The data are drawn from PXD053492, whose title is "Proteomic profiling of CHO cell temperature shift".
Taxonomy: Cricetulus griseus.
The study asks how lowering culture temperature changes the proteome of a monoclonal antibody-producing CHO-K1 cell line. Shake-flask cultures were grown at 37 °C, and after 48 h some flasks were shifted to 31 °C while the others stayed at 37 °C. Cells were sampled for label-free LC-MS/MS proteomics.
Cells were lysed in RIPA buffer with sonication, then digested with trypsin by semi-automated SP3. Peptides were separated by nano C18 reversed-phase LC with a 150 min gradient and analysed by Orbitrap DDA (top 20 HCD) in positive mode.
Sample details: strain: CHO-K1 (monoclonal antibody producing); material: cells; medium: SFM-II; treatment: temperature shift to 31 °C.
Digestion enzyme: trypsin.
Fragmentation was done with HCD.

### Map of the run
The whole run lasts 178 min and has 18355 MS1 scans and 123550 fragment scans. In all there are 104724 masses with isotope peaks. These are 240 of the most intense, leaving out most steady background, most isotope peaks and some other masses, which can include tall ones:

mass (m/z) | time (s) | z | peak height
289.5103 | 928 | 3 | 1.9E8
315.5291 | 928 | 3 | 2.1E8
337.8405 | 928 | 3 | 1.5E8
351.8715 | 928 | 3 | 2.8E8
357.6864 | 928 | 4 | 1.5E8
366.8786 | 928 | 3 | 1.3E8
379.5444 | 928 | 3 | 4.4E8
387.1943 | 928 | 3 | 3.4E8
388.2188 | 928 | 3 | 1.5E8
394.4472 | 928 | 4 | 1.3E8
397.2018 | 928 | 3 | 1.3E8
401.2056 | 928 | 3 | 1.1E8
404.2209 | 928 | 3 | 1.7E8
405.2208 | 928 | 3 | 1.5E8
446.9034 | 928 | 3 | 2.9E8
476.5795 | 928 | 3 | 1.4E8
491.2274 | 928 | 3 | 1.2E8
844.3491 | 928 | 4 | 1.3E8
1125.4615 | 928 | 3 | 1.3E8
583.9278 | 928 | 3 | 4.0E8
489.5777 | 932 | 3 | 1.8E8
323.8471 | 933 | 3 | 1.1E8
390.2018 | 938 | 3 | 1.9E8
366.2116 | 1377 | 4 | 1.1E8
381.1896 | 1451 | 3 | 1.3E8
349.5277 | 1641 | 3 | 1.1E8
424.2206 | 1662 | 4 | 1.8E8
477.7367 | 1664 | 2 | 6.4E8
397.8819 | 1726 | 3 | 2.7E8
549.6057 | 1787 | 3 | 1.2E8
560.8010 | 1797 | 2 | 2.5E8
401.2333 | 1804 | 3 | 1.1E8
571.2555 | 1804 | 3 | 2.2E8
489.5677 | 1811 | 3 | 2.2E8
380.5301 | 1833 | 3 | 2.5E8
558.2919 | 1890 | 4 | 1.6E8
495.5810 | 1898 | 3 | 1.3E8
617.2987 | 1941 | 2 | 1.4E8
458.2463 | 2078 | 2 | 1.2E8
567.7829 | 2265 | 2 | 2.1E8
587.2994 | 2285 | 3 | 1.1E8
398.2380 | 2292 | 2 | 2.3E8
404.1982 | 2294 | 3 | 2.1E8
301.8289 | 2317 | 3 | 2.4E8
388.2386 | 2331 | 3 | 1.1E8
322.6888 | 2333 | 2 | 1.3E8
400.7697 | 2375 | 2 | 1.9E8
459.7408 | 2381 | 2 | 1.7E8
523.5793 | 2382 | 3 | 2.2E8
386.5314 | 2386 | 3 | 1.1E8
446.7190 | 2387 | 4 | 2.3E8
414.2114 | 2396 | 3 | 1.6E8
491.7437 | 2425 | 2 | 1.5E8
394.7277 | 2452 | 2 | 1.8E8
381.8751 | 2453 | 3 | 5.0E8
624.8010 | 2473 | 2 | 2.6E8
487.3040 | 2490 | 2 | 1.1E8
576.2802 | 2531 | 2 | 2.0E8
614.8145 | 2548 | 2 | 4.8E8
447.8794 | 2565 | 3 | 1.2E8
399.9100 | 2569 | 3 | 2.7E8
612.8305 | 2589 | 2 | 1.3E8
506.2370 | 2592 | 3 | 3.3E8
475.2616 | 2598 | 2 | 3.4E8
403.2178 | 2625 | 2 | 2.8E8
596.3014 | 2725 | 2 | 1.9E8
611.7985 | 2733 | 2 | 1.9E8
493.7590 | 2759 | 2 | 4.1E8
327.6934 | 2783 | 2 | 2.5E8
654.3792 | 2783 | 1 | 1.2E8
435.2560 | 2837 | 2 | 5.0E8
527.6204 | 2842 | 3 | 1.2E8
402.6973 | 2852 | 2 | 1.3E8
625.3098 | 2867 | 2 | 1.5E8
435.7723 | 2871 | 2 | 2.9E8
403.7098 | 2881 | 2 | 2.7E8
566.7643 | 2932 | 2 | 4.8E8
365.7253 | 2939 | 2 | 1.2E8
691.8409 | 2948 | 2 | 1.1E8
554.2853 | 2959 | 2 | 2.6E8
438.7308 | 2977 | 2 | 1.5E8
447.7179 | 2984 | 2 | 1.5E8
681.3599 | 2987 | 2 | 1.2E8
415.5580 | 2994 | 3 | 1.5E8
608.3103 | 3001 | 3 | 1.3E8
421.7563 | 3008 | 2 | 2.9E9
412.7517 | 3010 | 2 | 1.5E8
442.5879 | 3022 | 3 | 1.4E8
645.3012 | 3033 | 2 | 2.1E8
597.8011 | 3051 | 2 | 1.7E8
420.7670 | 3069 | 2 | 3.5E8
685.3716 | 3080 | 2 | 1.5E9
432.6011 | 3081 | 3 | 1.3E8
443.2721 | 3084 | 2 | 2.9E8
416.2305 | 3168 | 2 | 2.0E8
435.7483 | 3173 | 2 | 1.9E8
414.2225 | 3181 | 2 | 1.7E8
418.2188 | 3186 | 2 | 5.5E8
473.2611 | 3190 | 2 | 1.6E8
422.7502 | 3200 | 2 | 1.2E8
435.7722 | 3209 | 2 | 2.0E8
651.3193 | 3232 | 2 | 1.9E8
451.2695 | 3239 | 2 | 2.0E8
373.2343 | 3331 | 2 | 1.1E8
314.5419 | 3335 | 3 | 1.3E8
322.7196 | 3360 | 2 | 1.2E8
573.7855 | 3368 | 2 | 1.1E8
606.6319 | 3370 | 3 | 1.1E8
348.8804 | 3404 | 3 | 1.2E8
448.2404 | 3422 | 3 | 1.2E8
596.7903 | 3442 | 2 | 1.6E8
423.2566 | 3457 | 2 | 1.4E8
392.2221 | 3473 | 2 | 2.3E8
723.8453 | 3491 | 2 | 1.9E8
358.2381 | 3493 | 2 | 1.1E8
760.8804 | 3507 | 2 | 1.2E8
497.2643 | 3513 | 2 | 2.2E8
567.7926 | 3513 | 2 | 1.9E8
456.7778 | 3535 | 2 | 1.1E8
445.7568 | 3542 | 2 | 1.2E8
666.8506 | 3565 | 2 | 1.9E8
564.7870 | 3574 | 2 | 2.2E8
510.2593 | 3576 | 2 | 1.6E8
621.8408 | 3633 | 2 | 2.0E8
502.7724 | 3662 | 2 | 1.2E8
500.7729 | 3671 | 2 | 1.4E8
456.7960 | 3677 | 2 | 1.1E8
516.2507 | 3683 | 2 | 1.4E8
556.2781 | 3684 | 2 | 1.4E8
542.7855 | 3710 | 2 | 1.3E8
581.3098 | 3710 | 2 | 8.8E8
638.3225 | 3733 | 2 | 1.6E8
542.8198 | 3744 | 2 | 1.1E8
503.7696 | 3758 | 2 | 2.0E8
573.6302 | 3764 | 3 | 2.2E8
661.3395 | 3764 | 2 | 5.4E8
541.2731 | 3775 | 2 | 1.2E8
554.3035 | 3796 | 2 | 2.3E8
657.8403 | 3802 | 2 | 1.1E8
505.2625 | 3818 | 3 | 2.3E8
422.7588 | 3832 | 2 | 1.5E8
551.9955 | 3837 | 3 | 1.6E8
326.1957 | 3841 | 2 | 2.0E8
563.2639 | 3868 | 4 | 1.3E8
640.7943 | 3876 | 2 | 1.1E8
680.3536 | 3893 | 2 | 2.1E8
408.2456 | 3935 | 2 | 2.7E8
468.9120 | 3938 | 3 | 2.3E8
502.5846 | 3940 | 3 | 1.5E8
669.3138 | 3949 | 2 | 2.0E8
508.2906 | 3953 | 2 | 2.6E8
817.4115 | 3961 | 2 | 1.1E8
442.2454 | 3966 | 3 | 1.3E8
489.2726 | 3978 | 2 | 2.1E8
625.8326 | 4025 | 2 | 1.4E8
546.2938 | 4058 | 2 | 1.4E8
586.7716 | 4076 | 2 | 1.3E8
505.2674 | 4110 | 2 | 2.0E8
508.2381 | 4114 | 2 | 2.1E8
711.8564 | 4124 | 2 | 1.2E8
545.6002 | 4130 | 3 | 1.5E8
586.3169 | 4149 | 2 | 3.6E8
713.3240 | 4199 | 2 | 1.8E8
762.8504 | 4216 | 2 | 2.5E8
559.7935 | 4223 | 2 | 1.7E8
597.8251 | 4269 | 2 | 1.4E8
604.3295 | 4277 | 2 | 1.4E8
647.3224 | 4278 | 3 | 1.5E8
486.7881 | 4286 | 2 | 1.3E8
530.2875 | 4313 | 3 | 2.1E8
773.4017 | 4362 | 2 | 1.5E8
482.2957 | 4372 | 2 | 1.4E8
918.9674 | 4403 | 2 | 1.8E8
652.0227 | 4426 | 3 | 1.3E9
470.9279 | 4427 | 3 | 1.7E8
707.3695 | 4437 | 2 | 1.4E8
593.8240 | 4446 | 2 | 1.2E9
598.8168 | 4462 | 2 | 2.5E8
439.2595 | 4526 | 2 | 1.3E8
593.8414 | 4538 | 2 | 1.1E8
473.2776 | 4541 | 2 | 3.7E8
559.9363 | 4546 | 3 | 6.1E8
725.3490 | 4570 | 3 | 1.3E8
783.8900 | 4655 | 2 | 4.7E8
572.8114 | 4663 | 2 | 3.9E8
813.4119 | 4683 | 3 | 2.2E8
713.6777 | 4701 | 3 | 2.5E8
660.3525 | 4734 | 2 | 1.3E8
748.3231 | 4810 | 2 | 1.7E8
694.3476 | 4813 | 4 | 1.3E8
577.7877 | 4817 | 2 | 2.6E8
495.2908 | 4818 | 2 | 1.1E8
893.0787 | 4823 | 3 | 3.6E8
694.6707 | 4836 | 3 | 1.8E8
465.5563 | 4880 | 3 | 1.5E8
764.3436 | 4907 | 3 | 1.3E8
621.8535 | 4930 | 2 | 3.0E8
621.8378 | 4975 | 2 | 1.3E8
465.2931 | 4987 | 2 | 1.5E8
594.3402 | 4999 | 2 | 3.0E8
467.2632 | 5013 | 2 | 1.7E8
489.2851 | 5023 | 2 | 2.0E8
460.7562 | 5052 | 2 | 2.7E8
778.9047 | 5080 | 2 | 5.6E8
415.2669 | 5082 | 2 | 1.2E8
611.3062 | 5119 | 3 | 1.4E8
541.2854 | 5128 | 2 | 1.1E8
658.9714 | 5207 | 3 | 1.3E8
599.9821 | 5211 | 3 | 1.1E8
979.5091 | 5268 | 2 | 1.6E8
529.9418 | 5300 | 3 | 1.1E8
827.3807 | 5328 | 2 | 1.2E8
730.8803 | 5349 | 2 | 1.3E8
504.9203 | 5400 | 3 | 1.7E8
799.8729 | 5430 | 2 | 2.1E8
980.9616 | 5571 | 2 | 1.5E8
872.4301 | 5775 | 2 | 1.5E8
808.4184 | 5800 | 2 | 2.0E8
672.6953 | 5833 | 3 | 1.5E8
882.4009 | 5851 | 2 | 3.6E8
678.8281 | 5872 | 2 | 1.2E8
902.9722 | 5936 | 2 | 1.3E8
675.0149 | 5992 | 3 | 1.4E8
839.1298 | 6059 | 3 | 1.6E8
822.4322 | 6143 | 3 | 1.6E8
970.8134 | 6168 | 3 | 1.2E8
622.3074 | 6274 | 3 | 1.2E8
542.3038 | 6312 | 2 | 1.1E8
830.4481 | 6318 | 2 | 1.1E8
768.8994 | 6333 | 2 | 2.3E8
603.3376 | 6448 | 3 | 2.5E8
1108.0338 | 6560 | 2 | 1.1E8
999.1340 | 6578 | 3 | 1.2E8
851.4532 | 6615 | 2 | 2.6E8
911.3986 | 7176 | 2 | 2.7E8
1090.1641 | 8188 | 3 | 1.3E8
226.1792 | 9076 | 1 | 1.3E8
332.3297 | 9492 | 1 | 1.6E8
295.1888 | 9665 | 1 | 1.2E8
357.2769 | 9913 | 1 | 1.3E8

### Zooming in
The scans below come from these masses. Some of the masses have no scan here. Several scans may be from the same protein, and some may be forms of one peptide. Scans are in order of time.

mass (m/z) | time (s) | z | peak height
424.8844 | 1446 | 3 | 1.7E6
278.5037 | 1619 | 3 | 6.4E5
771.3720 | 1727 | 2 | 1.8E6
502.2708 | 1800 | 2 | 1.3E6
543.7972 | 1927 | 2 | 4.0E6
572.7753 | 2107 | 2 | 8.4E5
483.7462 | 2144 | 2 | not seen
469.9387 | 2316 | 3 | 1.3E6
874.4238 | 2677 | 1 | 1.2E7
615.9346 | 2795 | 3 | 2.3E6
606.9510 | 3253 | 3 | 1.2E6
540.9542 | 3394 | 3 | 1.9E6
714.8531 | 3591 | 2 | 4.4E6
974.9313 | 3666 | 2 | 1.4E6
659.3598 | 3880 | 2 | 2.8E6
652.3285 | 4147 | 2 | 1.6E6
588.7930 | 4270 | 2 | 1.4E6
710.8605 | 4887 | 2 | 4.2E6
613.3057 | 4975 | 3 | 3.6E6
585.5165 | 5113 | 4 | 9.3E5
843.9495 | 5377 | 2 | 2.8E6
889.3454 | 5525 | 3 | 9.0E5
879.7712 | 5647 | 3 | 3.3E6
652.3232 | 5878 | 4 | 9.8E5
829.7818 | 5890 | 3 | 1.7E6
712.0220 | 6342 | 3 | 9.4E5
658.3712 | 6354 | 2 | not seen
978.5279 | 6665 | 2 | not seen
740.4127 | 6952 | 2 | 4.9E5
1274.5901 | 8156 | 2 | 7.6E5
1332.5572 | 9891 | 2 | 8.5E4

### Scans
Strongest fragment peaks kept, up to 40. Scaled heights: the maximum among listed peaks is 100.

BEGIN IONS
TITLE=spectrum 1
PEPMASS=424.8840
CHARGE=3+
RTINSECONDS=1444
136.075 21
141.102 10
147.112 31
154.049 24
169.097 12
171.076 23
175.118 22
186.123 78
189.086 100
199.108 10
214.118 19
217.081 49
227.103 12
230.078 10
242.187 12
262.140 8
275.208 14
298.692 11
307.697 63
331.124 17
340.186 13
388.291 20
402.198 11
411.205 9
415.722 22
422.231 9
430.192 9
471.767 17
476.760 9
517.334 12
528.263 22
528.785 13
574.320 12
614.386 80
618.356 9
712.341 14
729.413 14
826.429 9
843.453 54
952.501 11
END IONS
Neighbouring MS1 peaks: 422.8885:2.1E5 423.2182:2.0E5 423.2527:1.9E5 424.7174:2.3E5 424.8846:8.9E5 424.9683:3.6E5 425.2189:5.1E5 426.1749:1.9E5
Sequence: SENVNDPELKK
ID confidence: almost certain, 99%
Protein: DnaJ homolog subfamily C member 10 (H671_6g15452, A0A061HZF8)
Labelled peaks: 147.11 y1+, 186.12 int NV-CO, 189.09 a2+, 199.11 int PE-CO, 214.12 int NV, 217.08 b2+, 227.10 int PE, 230.08 int ND, 242.19 int LK, 275.21 y2+, 298.69 y5-H2O++, 307.70 y5++, 331.12 b3+, 340.19 int PEL, 388.29 y3+, 402.20 a4+, 422.23 y7++, 430.19 b4+, 471.77 y8++, 517.33 y4+, 528.79 y9++, 614.39 y5+, 729.41 y6+, 826.43 y7-NH3+, 843.45 y7+

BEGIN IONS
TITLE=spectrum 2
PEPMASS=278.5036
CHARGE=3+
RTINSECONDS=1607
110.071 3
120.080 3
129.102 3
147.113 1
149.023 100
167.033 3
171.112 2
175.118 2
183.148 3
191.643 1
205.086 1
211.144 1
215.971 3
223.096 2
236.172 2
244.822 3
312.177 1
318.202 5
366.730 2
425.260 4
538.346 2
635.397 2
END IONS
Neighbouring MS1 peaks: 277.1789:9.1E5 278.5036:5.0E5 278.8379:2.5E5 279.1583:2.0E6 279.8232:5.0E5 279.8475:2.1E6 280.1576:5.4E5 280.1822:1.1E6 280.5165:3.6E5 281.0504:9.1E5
Sequence: TPPIIHR
ID confidence: almost certain, 99%
Protein: non-specific serine/threonine protein kinase (Wnk1, A0A9J7JQZ1)
Labelled peaks: 110.07 imm. H, 171.11 a2+, 175.12 y1+, 244.82 y6+++, 312.18 y2+, 318.20 y5++, 366.73 y6++, 425.26 y3+, 538.35 y4+, 635.40 y5+

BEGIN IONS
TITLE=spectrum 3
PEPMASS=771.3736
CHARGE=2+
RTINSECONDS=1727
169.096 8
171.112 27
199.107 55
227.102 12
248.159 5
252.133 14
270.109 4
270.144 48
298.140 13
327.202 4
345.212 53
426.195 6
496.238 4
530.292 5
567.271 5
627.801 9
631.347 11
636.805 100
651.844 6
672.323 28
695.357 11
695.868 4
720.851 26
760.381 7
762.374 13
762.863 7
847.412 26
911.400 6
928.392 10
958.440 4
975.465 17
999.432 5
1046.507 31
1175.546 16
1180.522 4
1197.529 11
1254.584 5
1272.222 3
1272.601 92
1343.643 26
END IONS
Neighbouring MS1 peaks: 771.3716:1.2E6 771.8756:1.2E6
Sequence: TPAPEAQSETGQPTK
ID confidence: almost certain, 99%
Protein: non-specific serine/threonine protein kinase (Wnk1, A0A9J7JQZ1)
Labelled peaks: 169.10 int PA, 171.11 a2+, 199.11 b2+, 227.10 int PE, 248.16 y2+, 252.13 b3-H2O+, 270.14 b3+, 298.14 int APE, 327.20 y3-H2O+, 345.21 y3+, 426.20 int PEAQ, 496.24 b5+, 530.29 y5+, 567.27 b6+, 627.80 y12-H2O++, 636.81 y12++, 672.32 y13++, 720.85 y14++, 760.38 y7+, 762.37 precursor-H2O++, 762.86 precursor-NH3++, 847.41 y8+, 911.40 b9+, 958.44 y9-NH3+, 975.47 y9+, 1046.51 y10+, 1175.55 y11+, 1197.53 b12+, 1254.58 y12-H2O+, 1272.60 y12+, 1343.64 y13+

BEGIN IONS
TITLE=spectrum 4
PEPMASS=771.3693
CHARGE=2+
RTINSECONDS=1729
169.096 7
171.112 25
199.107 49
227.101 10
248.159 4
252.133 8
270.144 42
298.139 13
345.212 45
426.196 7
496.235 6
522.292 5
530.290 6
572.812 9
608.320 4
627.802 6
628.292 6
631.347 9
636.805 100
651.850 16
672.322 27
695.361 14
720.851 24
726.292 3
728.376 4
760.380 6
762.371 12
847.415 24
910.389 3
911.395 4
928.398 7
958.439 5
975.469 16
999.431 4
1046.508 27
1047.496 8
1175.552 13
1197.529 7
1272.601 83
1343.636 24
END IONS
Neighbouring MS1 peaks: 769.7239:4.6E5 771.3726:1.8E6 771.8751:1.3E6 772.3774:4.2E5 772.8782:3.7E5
The same precursor as scan 3 and at about the same time. The peaks in common include scan 3's y9+, y10+, y11+, y12+, y12++, y13+, y13++ and y14++.
Sequence: TPAPEAQSETGQPTK
ID confidence: almost certain, 99%
Protein: non-specific serine/threonine protein kinase (Wnk1, A0A9J7JQZ1)
Labelled peaks: 169.10 int PA, 171.11 a2+, 199.11 b2+, 227.10 int PE, 248.16 y2+, 252.13 b3-H2O+, 270.14 b3+, 298.14 int APE, 345.21 y3+, 426.20 int PEAQ, 496.24 b5+, 530.29 y5+, 627.80 y12-H2O++, 628.29 y12-NH3++, 636.81 y12++, 672.32 y13++, 720.85 y14++, 760.38 y7+, 762.37 precursor-H2O++, 847.42 y8+, 958.44 y9-NH3+, 975.47 y9+, 1046.51 y10+, 1175.55 y11+, 1197.53 b12+, 1272.60 y12+, 1343.64 y13+

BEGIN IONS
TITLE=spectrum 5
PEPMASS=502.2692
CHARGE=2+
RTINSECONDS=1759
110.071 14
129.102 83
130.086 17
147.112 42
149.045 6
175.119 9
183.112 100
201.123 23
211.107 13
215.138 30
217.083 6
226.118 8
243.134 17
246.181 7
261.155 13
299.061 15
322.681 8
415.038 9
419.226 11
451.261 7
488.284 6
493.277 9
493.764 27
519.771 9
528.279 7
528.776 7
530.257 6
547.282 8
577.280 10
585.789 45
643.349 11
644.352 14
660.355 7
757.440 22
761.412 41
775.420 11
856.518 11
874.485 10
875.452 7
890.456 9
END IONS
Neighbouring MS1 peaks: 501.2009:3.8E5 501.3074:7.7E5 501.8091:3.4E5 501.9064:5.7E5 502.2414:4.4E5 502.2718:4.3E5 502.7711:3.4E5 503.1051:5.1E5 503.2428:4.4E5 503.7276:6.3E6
Sequence: IETLQSNAK
ID confidence: more likely than not, 70%
Also possible: LETLQSQGK (less likely, 15%)
Labelled peaks for the first candidate: 129.10 y1-H2O+, 130.09 y1-NH3+, 147.11 y1+, 201.12 y2-NH3+, 215.14 a2+, 243.13 b2+, 419.23 y4+, 493.76 precursor-NH3++, 530.26 y5-NH3+, 547.28 y5+, 761.41 y7+, 890.46 y8+

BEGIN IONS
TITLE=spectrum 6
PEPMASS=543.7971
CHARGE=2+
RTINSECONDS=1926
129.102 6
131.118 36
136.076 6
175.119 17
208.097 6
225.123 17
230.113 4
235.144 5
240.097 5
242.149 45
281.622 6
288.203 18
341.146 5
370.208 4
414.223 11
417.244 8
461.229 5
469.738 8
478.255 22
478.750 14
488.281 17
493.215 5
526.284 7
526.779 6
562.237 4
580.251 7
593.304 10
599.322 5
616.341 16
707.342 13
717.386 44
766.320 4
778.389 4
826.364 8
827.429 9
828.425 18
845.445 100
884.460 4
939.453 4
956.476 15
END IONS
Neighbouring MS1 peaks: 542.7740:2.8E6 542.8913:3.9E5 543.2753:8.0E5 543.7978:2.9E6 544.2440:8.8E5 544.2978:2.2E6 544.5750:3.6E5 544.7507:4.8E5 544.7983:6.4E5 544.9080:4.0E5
Sequence: LQQTQAELR
ID confidence: almost certain, 99%
Protein: Valine--tRNA ligase (Vars1, A0A8C2LJF8)
Labelled peaks: 175.12 y1+, 225.12 b2-NH3+, 230.11 int QT, 242.15 b2+, 288.20 y2+, 370.21 b3+, 414.22 y7-H2O++, 417.24 y3+, 478.26 y8-H2O++, 488.28 y4+, 616.34 y5+, 717.39 y6+, 827.43 y7-H2O+, 828.43 y7-NH3+, 845.45 y7+, 956.48 y8-NH3+

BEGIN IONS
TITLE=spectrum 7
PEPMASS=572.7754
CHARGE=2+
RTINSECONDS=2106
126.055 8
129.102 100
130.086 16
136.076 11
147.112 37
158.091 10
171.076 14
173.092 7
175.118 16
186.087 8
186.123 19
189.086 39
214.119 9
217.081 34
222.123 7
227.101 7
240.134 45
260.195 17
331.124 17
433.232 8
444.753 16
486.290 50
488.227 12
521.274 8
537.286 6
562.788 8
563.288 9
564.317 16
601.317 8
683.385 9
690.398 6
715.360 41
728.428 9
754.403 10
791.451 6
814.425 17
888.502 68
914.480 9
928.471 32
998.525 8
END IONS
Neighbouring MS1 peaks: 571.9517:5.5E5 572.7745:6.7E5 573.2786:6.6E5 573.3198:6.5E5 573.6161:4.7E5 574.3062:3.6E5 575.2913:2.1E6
Against scan 1, this peptide measures about 128.09 Da lighter. Recurring here: scan 1's b2+, b3+ and y1+. Moved by the same mass: that scan's y3+ to 260.20 (y2+ here), y5+ to 486.29 (y4+ here), y6+ to 601.32 (y5+ here), y7+ to 715.36 (y6+ here).
Sequence: SENVNDPELK
ID confidence: almost certain, 99%
Protein: DnaJ homolog subfamily C member 10 (H671_6g15452, A0A061HZF8)
Labelled peaks: 129.10 y1-H2O+, 130.09 y1-NH3+, 147.11 y1+, 189.09 a2+, 217.08 b2+, 260.20 y2+, 331.12 b3+, 486.29 y4+, 601.32 y5+, 715.36 y6+, 814.43 y7+, 928.47 y8+

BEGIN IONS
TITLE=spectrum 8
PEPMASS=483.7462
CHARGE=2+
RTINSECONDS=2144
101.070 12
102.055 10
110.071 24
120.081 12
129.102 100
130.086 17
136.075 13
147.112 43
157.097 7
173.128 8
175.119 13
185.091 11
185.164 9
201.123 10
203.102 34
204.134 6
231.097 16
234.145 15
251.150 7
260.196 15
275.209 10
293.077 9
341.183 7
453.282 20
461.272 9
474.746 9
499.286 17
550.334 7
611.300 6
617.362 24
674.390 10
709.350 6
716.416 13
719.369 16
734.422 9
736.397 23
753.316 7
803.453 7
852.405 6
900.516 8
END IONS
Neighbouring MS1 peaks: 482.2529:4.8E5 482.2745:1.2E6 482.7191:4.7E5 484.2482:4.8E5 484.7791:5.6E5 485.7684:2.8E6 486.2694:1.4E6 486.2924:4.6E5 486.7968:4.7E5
Sequence: TEQNFISK
ID confidence: about even, 55%
Also possible: something else (about even, 45%)
Protein: S-formylglutathione hydrolase (A0A8C2MAB2), if the peptide is right
Labelled peaks: 101.07 imm. Q, 102.06 imm. E, 120.08 imm. F, 129.10 y1-H2O+, 130.09 y1-NH3+, 147.11 y1+, 203.10 a2+, 231.10 b2+, 234.15 y2+, 474.75 precursor-H2O++, 719.37 y6-NH3+, 736.40 y6+

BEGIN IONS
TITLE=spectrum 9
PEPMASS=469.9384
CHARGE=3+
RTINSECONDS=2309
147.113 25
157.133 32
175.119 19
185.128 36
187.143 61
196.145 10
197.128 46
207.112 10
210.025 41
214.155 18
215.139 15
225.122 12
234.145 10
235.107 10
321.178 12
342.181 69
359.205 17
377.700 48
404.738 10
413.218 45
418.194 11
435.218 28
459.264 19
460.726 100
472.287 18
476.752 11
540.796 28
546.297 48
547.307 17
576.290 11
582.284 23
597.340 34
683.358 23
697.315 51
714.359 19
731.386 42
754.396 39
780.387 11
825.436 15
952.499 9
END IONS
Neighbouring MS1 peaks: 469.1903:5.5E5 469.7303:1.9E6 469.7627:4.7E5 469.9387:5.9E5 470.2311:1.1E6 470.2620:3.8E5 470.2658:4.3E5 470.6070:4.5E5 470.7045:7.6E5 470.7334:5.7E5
Sequence: TLLKNEHIQVGR
ID confidence: highly likely, 90%
Protein: DnaJ homolog subfamily C member 10 (H671_6g15452, A0A061HZF8)
Labelled peaks: 175.12 y1+, 187.14 a2+, 197.13 b2-H2O+, 215.14 b2+, 459.26 y4+, 476.75 y8++, 540.80 y9++, 597.34 y10++, 952.50 y8+
Further peaks fit a co-eluting peptide: QLDFNSSK (2+, m/z 469.73): 147.11 y1+, 234.15 y2+, 321.18 y3+, 435.22 y4+, 582.28 y5+, 697.32 y6+

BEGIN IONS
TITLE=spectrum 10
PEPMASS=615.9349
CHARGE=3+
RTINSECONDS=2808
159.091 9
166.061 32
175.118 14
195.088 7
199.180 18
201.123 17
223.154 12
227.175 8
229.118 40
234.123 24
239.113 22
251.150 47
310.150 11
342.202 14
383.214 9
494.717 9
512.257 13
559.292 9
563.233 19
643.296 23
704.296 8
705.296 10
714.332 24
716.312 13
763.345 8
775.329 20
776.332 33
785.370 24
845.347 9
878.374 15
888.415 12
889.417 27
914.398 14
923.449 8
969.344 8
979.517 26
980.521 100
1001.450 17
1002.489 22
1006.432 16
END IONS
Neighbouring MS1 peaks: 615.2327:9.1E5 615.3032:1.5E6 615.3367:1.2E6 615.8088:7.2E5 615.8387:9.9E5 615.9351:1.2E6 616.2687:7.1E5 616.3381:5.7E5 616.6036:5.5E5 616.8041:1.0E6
Sequence: THAYGWESEAAMEHAR
ID confidence: almost certain, 99%
Protein: Cysteine desulfurase (Nfs1, A0A8C2LAY9)
Labelled peaks: 159.09 imm. W, 175.12 y1+, 239.11 b2+, 310.15 b3+, 383.21 y3+, 512.26 y4+, 643.30 y5+, 714.33 y6+, 716.31 b6+, 785.37 y7+, 845.35 b7+, 1001.45 y9+
Further peaks fit a co-eluting peptide: ILQDSLGGNC[+57.0215]R (2+, m/z 616.80): 227.18 b2+, 563.23 y5+, 763.35 y7+, 878.37 y8+, 1006.43 y9+

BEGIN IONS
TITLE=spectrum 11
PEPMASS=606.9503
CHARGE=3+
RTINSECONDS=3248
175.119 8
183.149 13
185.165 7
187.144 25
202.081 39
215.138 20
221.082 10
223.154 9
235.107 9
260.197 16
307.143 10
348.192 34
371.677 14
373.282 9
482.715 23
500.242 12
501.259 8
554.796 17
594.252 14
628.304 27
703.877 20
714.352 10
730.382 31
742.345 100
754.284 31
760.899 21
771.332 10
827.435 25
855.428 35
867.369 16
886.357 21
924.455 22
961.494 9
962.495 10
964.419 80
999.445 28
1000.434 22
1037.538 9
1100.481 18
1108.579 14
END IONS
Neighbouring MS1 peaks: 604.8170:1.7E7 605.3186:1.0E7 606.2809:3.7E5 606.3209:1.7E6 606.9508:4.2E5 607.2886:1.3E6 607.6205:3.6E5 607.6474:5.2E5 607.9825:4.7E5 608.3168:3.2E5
Sequence: DRVEQNLPLC[+57.0215]GTEC[+57.0215]K
ID confidence: almost certain, 99%
Protein: Protein AAR2 homolog (Aar2, G3GXV6)
Labelled peaks: 307.14 y2+, 371.68 b6++, 482.72 y8++, 500.24 b4+, 594.25 y5+, 628.30 b5+, 714.35 a6+, 742.35 b6+, 754.28 y6+, 827.44 a7+, 855.43 b7+, 867.37 y7+, 964.42 y8+

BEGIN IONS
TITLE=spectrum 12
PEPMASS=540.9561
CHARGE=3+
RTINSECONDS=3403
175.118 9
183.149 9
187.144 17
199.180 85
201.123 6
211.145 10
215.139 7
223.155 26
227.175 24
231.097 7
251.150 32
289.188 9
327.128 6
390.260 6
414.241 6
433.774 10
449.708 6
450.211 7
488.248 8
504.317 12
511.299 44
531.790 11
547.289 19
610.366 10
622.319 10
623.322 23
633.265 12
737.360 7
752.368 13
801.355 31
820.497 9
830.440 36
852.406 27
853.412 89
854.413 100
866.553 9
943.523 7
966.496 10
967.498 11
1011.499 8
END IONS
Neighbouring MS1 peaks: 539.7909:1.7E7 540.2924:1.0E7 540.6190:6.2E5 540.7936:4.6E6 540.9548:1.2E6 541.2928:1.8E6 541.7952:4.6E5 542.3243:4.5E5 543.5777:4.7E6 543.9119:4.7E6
Sequence: M[+15.9949]REEAPAPLVPPAAR
ID confidence: almost certain, 99%
Protein: Methylosome protein WDR77 (Wdr77, A0A9J7JBS8)
Labelled peaks: 175.12 y1+, 414.24 y4+, 449.71 b8++, 450.21 b8++ isotope, 511.30 y5+, 610.37 y6+, 633.27 b5+, 737.36 b7-CH4SO+, 801.36 b7+, 820.50 y8+, 1011.50 b9+

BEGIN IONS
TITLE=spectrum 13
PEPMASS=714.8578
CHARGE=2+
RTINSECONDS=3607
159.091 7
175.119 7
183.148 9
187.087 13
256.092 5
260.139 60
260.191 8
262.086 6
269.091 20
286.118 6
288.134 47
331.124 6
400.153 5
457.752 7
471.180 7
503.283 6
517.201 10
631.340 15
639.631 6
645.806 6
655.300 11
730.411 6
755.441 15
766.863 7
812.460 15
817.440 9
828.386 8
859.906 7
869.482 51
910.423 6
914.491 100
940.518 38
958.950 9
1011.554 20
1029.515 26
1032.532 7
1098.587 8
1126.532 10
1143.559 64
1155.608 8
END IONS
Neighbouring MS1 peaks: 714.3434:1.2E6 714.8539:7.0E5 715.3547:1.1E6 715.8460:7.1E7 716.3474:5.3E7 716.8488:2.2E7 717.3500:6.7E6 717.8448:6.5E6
Sequence: DSAGSAAGGPVEAAIR
ID confidence: almost certain, 99%
Protein: BolA-like protein 1 (Bola1, A0A9J7H901)
Labelled peaks: 175.12 y1+, 256.09 b3-H2O+, 331.12 b4+, 471.18 b6-H2O+, 755.44 y7+, 812.46 y8+, 869.48 y9+, 940.52 y10+, 1011.55 y11+, 1098.59 y12+, 1155.61 y13+

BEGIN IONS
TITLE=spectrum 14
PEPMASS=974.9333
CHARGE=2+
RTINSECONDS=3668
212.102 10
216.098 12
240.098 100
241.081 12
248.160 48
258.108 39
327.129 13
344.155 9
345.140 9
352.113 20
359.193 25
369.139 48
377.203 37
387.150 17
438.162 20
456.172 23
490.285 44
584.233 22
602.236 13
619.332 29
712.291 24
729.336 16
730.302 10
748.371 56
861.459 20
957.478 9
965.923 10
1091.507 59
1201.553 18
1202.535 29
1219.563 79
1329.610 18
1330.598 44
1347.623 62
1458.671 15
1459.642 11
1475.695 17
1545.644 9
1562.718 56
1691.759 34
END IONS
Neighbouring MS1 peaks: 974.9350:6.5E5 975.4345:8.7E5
Sequence: EQESQQQDDIEELETK
ID confidence: almost certain, 99%
Protein: non-specific serine/threonine protein kinase (Wnk1, A0A9J7JQZ1)
Labelled peaks: 216.10 int SQ, 240.10 b2-H2O+, 241.08 b2-NH3+, 248.16 y2+, 258.11 b2+, 327.13 int QES-H2O, 344.16 int SQQ, 345.14 int QES, 359.19 y3-H2O+, 369.14 b3-H2O+, 377.20 y3+, 387.15 b3+, 456.17 b4-H2O+, 490.29 y4+, 584.23 b5-H2O+, 602.24 b5+, 619.33 y5+, 712.29 b6-H2O+, 729.34 y12-H2O++, 730.30 b6+, 748.37 y6+, 861.46 y7+, 965.92 precursor-H2O++, 1091.51 y9+, 1201.55 y10-H2O+, 1202.54 y10-NH3+, 1219.56 y10+, 1329.61 y11-H2O+, 1330.60 y11-NH3+, 1347.62 y11+, 1458.67 y12-NH3+, 1475.70 y12+, 1562.72 y13+, 1691.76 y14+

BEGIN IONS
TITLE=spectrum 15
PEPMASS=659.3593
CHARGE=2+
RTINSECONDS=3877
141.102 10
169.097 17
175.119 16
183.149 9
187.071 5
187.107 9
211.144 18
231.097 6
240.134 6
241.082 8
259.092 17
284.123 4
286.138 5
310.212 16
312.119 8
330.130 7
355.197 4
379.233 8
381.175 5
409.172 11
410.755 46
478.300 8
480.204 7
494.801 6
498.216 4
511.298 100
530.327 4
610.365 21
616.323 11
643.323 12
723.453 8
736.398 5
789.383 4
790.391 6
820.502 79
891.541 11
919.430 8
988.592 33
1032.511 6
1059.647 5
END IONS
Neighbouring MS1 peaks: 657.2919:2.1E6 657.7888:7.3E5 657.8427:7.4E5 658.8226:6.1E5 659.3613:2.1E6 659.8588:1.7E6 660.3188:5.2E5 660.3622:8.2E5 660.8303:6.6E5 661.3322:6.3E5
Compared with scan 12, the neutral mass is about 303.14 Da lighter. Recurring here: that scan's y1+, y5+, y6+ and y8+. Moved by the same mass: scan 12's b5+ to 330.13 (b3+ here), b7+ to 498.22 (b5+ here).
Sequence: EEAPAPLVPPAAR
ID confidence: almost certain, 99%
Protein: Methylosome protein WDR77 (Wdr77, A0A9J7JBS8)
Labelled peaks: 141.10 int AP-CO, 169.10 int AP, 175.12 y1+, 183.15 int PL-CO, 211.14 int PL, 231.10 a2+, 240.13 int APA, 241.08 b2-H2O+, 259.09 b2+, 310.21 int PLV, 312.12 b3-H2O+, 330.13 b3+, 379.23 int PAPL, 409.17 b4-H2O+, 410.76 y8++, 478.30 int PAPLV, 480.20 b5-H2O+, 494.80 y10++, 498.22 b5+, 511.30 y5+, 610.37 y6+, 723.45 y7+, 820.50 y8+, 891.54 y9+, 988.59 y10+

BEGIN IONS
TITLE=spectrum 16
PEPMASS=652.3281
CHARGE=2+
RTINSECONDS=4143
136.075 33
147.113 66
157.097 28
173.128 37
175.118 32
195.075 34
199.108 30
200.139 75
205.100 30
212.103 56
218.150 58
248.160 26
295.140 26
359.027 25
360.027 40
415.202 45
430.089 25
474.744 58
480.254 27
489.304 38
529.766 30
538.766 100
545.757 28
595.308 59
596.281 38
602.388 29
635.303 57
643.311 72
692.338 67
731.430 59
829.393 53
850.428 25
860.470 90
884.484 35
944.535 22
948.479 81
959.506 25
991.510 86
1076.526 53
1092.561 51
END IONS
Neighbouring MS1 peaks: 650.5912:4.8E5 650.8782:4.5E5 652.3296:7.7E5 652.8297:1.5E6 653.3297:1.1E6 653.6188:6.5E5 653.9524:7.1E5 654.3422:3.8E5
Sequence: NPTMEEITAVAK
ID confidence: almost certain, 99%
Protein: Antigen peptide transporter 1 (Tap2, G3HQS9)
Labelled peaks: 147.11 y1+, 195.08 b2-NH3+, 200.14 y2-H2O+, 212.10 b2+, 218.15 y2+, 295.14 b3-H2O+, 489.30 y5+, 595.31 y11++, 602.39 y6+, 731.43 y7+, 860.47 y8+, 991.51 y9+, 1092.56 y10+

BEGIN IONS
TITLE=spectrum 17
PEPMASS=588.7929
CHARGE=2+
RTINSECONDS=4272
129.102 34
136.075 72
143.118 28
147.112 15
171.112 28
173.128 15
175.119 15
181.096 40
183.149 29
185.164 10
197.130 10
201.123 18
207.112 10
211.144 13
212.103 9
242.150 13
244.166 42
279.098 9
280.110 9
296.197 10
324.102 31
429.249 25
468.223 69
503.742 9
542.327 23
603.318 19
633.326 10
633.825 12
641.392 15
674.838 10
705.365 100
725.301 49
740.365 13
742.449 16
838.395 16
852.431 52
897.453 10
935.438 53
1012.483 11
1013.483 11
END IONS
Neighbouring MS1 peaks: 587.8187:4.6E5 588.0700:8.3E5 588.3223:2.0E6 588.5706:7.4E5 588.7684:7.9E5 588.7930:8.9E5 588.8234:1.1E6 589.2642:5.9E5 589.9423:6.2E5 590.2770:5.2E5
Sequence: GLAPIEC[+57.0215]FNR
ID confidence: almost certain, 99%
Protein: Structural maintenance of chromosomes flexible hinge domain-containing protein 1 (Smchd1, A0A9J7F898)
Labelled peaks: 143.12 a2+, 171.11 b2+, 175.12 y1+, 242.15 b3+, 468.22 y7++, 503.74 y8++, 725.30 y5+, 935.44 y7+

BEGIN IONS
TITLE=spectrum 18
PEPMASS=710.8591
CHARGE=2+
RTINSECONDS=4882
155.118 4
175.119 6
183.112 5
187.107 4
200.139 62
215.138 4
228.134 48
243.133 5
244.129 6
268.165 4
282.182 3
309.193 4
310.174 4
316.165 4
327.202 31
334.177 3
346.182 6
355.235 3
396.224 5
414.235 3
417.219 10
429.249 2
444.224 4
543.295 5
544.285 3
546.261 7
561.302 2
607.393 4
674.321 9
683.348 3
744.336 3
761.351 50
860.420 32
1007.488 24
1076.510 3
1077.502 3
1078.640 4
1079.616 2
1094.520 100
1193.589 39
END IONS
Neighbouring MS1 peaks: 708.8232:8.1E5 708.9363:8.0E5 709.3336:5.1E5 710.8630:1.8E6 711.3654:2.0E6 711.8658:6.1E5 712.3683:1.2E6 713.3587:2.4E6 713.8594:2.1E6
Sequence: NLVSFVSQEAGNR
ID confidence: almost certain, 99%
Protein: Transmembrane protein (H671_4g13125, A0A061I2J5)
Labelled peaks: 175.12 y1+, 187.11 int VS, 200.14 a2+, 228.13 b2+, 309.19 b3-H2O+, 310.17 b3-NH3+, 316.17 int VSF-H2O, 327.20 b3+, 334.18 int VSF, 346.18 y3+, 396.22 b4-H2O+, 414.24 b4+, 417.22 y4+, 543.30 b5-H2O+, 546.26 y5+, 561.30 b5+, 674.32 y6+, 761.35 y7+, 860.42 y8+, 1007.49 y9+, 1076.51 y10-H2O+, 1077.50 y10-NH3+, 1094.52 y10+, 1193.59 y11+

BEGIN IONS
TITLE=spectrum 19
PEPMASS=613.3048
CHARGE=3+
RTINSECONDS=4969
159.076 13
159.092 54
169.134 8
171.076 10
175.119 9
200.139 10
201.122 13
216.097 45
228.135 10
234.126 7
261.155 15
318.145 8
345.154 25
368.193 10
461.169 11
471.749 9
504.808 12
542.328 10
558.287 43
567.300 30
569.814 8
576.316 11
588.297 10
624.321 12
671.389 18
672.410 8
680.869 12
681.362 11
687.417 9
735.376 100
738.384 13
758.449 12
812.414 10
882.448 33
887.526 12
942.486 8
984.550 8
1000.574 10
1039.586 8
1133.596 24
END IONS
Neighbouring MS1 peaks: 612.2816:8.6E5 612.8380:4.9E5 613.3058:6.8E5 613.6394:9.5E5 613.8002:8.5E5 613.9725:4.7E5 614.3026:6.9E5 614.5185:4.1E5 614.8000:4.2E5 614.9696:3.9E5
Sequence: TNFDLNPDLHLPAENK
ID confidence: highly likely, 90%
Protein: Nardilysin (Nrdc, A0A8C2MUW3)
Labelled peaks: 216.10 b2+, 261.16 y2+, 345.15 b3-H2O+, 461.17 b4-NH3+, 558.29 y5+, 567.30 y10++, 576.32 int PDLHL, 624.32 y11++, 680.87 y12++, 738.38 y13++, 1133.60 y10+

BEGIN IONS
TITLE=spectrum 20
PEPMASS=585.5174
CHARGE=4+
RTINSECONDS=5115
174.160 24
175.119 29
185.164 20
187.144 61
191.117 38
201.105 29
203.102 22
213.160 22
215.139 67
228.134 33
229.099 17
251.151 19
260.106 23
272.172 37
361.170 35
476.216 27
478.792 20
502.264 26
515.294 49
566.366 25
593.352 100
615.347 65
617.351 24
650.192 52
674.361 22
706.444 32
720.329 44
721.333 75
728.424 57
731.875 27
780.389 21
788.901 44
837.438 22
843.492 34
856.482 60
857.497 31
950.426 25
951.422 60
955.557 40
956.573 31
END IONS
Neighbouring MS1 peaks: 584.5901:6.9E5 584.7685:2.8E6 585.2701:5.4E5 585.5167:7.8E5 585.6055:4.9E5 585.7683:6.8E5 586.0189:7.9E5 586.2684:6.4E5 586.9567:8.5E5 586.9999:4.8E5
Sequence: MQDC[+57.0215]DINDDEFLHLPAHLR
ID confidence: almost certain, 99%
Protein: Mitochondrial import inner membrane translocase subunit Tim29 isoform X2 (Timm29, A0A9J7FSX0)
Labelled peaks: 175.12 y1+, 260.11 b2+, 478.79 y8++, 593.35 y5+, 650.19 b5+, 674.36 y11++, 731.88 y12++, 780.39 y13-NH3++, 788.90 y13++, 843.49 y7+, 956.57 y8+
Further peaks fit a co-eluting peptide: TLVQILTEPR (2+, m/z 585.35): 215.14 b2+, 272.17 y2+, 502.26 y4+, 615.35 y5+, 856.48 y7+, 955.56 y8+

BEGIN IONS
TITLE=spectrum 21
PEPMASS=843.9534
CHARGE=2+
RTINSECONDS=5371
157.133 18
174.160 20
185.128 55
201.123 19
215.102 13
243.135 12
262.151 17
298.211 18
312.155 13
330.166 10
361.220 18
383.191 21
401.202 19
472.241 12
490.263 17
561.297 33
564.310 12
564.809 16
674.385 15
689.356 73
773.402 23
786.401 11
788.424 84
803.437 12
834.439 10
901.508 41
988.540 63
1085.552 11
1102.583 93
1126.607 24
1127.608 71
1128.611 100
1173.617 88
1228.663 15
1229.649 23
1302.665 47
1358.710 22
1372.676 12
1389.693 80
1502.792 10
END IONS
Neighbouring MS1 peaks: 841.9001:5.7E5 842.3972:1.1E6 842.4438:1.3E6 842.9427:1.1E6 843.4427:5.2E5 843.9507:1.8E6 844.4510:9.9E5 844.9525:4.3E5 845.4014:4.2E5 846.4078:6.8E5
Sequence: LALSEANSLVQAEVSR
ID confidence: almost certain, 99%
Protein: Mitochondrial import inner membrane translocase subunit Tim29 isoform X2 (Timm29, A0A9J7FSX0)
Labelled peaks: 157.13 a2+, 185.13 b2+, 201.12 int LS, 262.15 y2+, 298.21 b3+, 312.16 int LSE-H2O, 330.17 int LSE, 361.22 y3+, 401.20 int ALSE, 490.26 y4+, 561.30 y5+, 689.36 y6+, 786.40 b8+, 788.42 y7+, 901.51 y8+, 988.54 y9+, 1085.55 y10-NH3+, 1102.58 y10+, 1126.61 b11+, 1173.62 y11+, 1302.67 y12+, 1372.68 y13-NH3+, 1389.69 y13+, 1502.79 y14+

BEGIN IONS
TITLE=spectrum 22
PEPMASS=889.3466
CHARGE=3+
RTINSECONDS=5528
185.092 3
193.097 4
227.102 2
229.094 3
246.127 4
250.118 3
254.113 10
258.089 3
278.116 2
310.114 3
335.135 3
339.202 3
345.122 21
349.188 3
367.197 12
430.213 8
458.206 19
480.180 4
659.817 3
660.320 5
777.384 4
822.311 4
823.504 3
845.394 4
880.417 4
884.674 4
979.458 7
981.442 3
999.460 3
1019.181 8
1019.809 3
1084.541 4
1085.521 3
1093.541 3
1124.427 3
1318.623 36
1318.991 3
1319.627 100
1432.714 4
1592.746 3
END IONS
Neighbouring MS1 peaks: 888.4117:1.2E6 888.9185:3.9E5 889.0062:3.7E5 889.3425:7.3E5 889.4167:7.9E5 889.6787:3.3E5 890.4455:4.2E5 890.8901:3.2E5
Sequence: none found

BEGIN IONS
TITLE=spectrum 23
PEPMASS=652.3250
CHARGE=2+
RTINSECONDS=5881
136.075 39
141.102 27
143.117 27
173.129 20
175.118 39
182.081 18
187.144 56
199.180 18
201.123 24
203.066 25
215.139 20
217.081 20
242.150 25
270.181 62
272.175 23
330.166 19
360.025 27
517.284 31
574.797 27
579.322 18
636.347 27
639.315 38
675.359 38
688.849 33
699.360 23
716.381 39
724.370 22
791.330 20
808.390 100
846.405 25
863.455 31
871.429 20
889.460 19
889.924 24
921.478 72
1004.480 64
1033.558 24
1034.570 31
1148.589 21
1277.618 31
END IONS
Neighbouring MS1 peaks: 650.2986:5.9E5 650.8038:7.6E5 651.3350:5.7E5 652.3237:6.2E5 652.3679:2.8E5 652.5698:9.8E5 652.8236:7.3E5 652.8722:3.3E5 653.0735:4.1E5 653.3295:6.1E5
Sequence: LWDDVMQAVAR
ID confidence: highly likely, 85%
Also possible: something else (less likely, 15%)
Protein: TRPM8 channel-associated factor 1 isoform X1 (LOC100753518, A0A9J7F1V5)
Labelled peaks: 175.12 y1+, 272.18 a2+, 675.36 y6+, 871.43 y8-H2O+, 889.46 y8+, 1004.48 y9+
Further peaks fit a co-eluting peptide: GVLLLGDAYNLR (2+, m/z 652.37): 270.18 b3+, 636.35 y5+, 808.39 y7+, 921.48 y8+, 1034.57 y9+

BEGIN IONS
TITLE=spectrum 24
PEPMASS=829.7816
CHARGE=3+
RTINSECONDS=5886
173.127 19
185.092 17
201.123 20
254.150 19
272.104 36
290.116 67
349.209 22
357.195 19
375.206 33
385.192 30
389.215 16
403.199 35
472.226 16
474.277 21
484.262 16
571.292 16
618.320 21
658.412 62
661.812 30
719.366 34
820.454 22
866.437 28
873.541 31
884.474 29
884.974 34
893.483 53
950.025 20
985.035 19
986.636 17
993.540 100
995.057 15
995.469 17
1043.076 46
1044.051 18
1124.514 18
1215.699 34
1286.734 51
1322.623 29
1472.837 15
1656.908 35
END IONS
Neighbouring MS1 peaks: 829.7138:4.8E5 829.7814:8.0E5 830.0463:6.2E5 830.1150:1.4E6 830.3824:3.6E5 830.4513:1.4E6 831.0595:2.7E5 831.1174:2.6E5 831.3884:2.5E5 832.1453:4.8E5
Sequence: MGTLVSLEPSSVANDISKPVLTTK
ID confidence: almost certain, 99%
Protein: Transmembrane protein (H671_4g13125, A0A061I2J5)
Labelled peaks: 173.13 int SL-CO, 201.12 int SL, 272.10 b3-H2O+, 290.12 b3+, 349.21 y3+, 375.21 a4+, 385.19 b4-H2O+, 403.20 b4+, 484.26 b5-H2O+, 571.29 b6-H2O+, 658.41 y6+, 820.45 y16-NH3++, 873.54 y8+, 884.47 y17-H2O++, 884.97 y17-NH3++, 893.48 y17++, 950.03 y18++, 985.04 y19-NH3++, 986.64 y9+, 993.54 y19++, 1043.08 y20++, 1215.70 y11+, 1286.73 y12+, 1472.84 y14+, 1656.91 y16+
Further peaks fit a co-eluting peptide: SPSWSGFVDTTPTEEFTTQNQK (3+, m/z 829.71): 185.09 b2+, 389.22 y3+, 618.32 y5+, 719.37 y6+, 866.44 y7+, 1124.51 y9+, 1322.62 y11+

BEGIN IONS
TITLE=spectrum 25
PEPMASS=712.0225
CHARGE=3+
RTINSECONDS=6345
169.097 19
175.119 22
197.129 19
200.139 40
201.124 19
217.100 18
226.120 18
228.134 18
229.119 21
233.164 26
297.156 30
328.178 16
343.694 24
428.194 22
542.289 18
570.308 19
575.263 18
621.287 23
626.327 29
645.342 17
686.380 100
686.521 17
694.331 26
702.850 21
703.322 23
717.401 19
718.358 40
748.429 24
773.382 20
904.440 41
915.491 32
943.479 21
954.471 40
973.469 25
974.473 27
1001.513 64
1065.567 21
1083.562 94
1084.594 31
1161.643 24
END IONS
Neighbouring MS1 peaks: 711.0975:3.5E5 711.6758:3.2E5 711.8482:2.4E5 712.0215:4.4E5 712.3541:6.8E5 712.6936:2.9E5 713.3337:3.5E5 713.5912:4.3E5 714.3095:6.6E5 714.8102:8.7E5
Sequence: FSELPAQMFPAGATPAEITR
ID confidence: highly likely, 90%
Protein: Protein AAR2 homolog (Aar2, G3GXV6)
Labelled peaks: 175.12 y1+, 217.10 b2-H2O+, 226.12 int PAG, 297.16 int PAQ, 343.69 y6++, 428.19 int PAQM, 542.29 y11++, 575.26 int PAQMF, 686.38 y6+, 773.38 b7+, 915.49 y9+, 1065.57 y11-H2O+, 1083.56 y11+

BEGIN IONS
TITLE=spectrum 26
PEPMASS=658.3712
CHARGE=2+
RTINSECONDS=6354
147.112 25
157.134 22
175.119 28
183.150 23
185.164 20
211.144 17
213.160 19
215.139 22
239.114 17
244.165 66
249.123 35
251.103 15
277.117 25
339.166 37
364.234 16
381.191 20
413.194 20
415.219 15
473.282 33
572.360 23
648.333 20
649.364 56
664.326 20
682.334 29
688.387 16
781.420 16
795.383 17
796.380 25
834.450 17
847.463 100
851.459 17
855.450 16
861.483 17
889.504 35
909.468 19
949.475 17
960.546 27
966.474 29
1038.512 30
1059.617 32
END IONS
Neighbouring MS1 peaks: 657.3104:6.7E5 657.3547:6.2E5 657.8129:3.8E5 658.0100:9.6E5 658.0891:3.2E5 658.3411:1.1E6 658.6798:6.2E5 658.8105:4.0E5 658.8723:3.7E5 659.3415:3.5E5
Sequence: QQVLPLDSIFR
ID confidence: highly likely, 90%
Protein: Structural maintenance of chromosomes flexible hinge domain-containing protein 1 (Smchd1, A0A9J7F898)
Labelled peaks: 175.12 y1+, 239.11 b2-H2O+, 339.17 b3-NH3+, 649.36 precursor-H2O++, 847.46 y7+, 960.55 y8+, 1059.62 y9+
Further peaks fit a co-eluting peptide: QHFPATPLLDYALEVEK (3+, m/z 657.68): 147.11 y1+, 413.19 b3+, 682.33 b6+, 688.39 y6+, 966.47 y8+

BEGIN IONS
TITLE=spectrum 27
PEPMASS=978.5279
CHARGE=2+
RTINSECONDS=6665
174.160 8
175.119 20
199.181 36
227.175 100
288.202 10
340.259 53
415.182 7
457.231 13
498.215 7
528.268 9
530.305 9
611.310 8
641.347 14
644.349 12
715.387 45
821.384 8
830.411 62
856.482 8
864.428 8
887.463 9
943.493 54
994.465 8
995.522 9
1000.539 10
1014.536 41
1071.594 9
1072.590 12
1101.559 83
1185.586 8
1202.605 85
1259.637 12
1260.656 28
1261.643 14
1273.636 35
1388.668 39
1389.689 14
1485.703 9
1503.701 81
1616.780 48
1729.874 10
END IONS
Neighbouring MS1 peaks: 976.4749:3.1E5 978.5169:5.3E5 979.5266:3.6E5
Sequence: LLILDDATSALDANNQLR
ID confidence: highly likely, 90%
Protein: Antigen peptide transporter 1 (Tap2, G3HQS9)
Labelled peaks: 175.12 y1+, 199.18 a2+, 227.18 b2+, 288.20 y2+, 340.26 b3+, 415.18 int LDDA, 457.23 int ILDD, 530.31 y4+, 644.35 y5+, 715.39 y6+, 830.41 y7+, 943.49 y8+, 995.52 b10-H2O+, 1014.54 y9+, 1101.56 y10+, 1185.59 y11-NH3+, 1202.61 y11+, 1273.64 y12+, 1388.67 y13+, 1485.70 y14-H2O+, 1503.70 y14+, 1616.78 y15+, 1729.87 y16+

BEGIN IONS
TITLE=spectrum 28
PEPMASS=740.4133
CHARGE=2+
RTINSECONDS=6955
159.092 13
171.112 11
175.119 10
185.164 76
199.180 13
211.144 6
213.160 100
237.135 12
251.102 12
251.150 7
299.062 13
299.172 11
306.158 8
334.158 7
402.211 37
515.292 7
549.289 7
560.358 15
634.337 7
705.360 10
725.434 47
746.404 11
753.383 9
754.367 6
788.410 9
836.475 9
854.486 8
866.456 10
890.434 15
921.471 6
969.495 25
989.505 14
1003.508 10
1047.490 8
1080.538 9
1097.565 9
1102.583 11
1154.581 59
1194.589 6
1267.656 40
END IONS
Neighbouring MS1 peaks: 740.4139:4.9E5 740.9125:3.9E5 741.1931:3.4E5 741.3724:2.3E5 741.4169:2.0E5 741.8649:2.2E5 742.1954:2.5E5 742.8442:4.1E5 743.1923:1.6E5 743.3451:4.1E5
Sequence: VLLGQDEPLIHVF
ID confidence: almost certain, 99%
Protein: Transmembrane protein (H671_4g13125, A0A061I2J5)
Labelled peaks: 171.11 int LG, 185.16 a2+, 211.14 int PL, 213.16 b2+, 237.14 int HV, 251.15 int IH, 299.17 int LGQ, 402.21 y3+, 515.29 y4+, 549.29 y9++, 560.36 int PLIHV, 634.34 y11++, 725.43 y6+, 836.48 y7-H2O+, 854.49 y7+, 969.50 y8+, 1080.54 y9-NH3+, 1097.57 y9+, 1154.58 y10+, 1267.66 y11+

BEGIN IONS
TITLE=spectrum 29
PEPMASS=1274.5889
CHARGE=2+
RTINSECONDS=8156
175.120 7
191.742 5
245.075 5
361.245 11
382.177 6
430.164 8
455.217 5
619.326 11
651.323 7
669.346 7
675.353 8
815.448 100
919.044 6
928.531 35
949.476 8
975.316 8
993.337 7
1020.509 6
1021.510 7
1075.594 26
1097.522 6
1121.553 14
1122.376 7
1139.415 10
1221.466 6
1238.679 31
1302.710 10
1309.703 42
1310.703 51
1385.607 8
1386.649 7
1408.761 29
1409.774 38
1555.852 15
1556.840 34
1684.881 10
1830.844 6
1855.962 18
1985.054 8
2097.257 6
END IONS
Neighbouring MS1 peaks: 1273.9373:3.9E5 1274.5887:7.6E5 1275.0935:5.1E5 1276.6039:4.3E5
Sequence: no reliable match

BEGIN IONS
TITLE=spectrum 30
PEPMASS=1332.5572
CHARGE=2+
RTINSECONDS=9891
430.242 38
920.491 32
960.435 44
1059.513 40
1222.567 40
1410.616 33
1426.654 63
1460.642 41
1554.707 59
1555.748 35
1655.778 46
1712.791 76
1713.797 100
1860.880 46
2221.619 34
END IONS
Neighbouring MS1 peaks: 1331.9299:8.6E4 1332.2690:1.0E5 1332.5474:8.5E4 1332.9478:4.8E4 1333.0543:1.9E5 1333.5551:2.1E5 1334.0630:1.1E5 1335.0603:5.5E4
Sequence: GEDDSWDFGTGAGFYVNATEDPWK
ID confidence: highly likely, 90%
Protein: S-formylglutathione hydrolase (A0A8C2MAB2)
Labelled peaks: 430.24 y3+, 960.44 y8+, 1059.51 y9+, 1222.57 y10+, 1426.65 y12+, 1554.71 y14+, 1655.78 y15+, 1712.79 y16+, 1713.80 y16+ isotope

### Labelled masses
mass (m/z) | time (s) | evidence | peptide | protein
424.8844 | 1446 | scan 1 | SENVNDPELKK | DnaJ homolog subfamily C member 10 (A0A061HZF8)
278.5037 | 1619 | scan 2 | TPPIIHR | Wnk1
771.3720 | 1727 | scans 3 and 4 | TPAPEAQSETGQPTK | Wnk1
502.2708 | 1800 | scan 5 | IETLQSNAK (uncertain) | -
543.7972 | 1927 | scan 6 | LQQTQAELR | Vars1
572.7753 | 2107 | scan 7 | SENVNDPELK | DnaJ homolog subfamily C member 10 (A0A061HZF8)
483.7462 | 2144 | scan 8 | TEQNFISK (uncertain) | S-formylglutathione hydrolase (A0A8C2MAB2), if the peptide is right
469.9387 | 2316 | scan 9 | TLLKNEHIQVGR | DnaJ homolog subfamily C member 10 (A0A061HZF8)
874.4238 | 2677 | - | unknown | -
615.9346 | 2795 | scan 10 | THAYGWESEAAMEHAR | Nfs1
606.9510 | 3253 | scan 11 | DRVEQNLPLC[+57.0215]GTEC[+57.0215]K | Aar2
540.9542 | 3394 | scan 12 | M[+15.9949]REEAPAPLVPPAAR | Wdr77
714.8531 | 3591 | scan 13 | DSAGSAAGGPVEAAIR | Bola1
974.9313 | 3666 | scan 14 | EQESQQQDDIEELETK | Wnk1
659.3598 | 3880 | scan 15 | EEAPAPLVPPAAR | Wdr77
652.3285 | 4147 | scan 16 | NPTMEEITAVAK | Tap2
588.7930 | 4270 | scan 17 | GLAPIEC[+57.0215]FNR | Smchd1
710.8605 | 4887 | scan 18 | NLVSFVSQEAGNR | Transmembrane protein (A0A061I2J5)
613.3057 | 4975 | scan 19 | TNFDLNPDLHLPAENK | Nrdc
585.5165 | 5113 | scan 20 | MQDC[+57.0215]DINDDEFLHLPAHLR | Timm29
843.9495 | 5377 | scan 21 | LALSEANSLVQAEVSR | Timm29
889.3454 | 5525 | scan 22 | unknown | -
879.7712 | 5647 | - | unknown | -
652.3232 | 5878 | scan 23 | LWDDVMQAVAR | TRPM8 channel-associated factor 1 isoform X1 (A0A9J7F1V5)
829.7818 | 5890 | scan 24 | MGTLVSLEPSSVANDISKPVLTTK | Transmembrane protein (A0A061I2J5)
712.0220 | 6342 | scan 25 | FSELPAQMFPAGATPAEITR | Aar2
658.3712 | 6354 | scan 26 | QQVLPLDSIFR | Smchd1
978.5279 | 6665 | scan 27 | LLILDDATSALDANNQLR | Tap2
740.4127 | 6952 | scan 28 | VLLGQDEPLIHVF | Transmembrane protein (A0A061I2J5)
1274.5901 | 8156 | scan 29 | unknown | -
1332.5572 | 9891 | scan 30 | GEDDSWDFGTGAGFYVNATEDPWK | S-formylglutathione hydrolase (A0A8C2MAB2)

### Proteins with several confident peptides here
- Scans 1, 7 and 9: 3 peptides of DnaJ homolog subfamily C member 10 (H671_6g15452, A0A061HZF8). These scans cover residues 376-386 and 389-400 of its 838 residues.
- Scans 2, 3, 4 and 14: 3 peptides of non-specific serine/threonine protein kinase (Wnk1, A0A9J7JQZ1). These scans cover residues 192-207, 339-345 and 2329-2343 of its 2784 residues.
- Scans 11 and 25: 2 peptides of Protein AAR2 homolog (Aar2, G3GXV6). These scans cover residues 172-186 and 208-227 of its 384 residues.
- Scans 12 and 15: 2 peptides of Methylosome protein WDR77 (Wdr77, A0A9J7JBS8). These scans cover residues 1-15 of its 342 residues.
- Scans 16 and 27: 2 peptides of Antigen peptide transporter 1 (Tap2, G3HQS9). These scans cover residues 582-593 and 639-656 of its 725 residues.
- Scans 17 and 26: 2 peptides of Structural maintenance of chromosomes flexible hinge domain-containing protein 1 (Smchd1, A0A9J7F898). These scans cover residues 496-505 and 1768-1778 of its 2003 residues.
- Scans 18, 24 and 28: 3 peptides of Transmembrane protein (H671_4g13125, A0A061I2J5). These scans cover residues 42-78 and 81-93 of its 475 residues.
- Scans 20 and 21: 2 peptides of Mitochondrial import inner membrane translocase subunit Tim29 isoform X2 (Timm29, A0A9J7FSX0). These scans cover residues 197-215 and 263-278 of its 278 residues.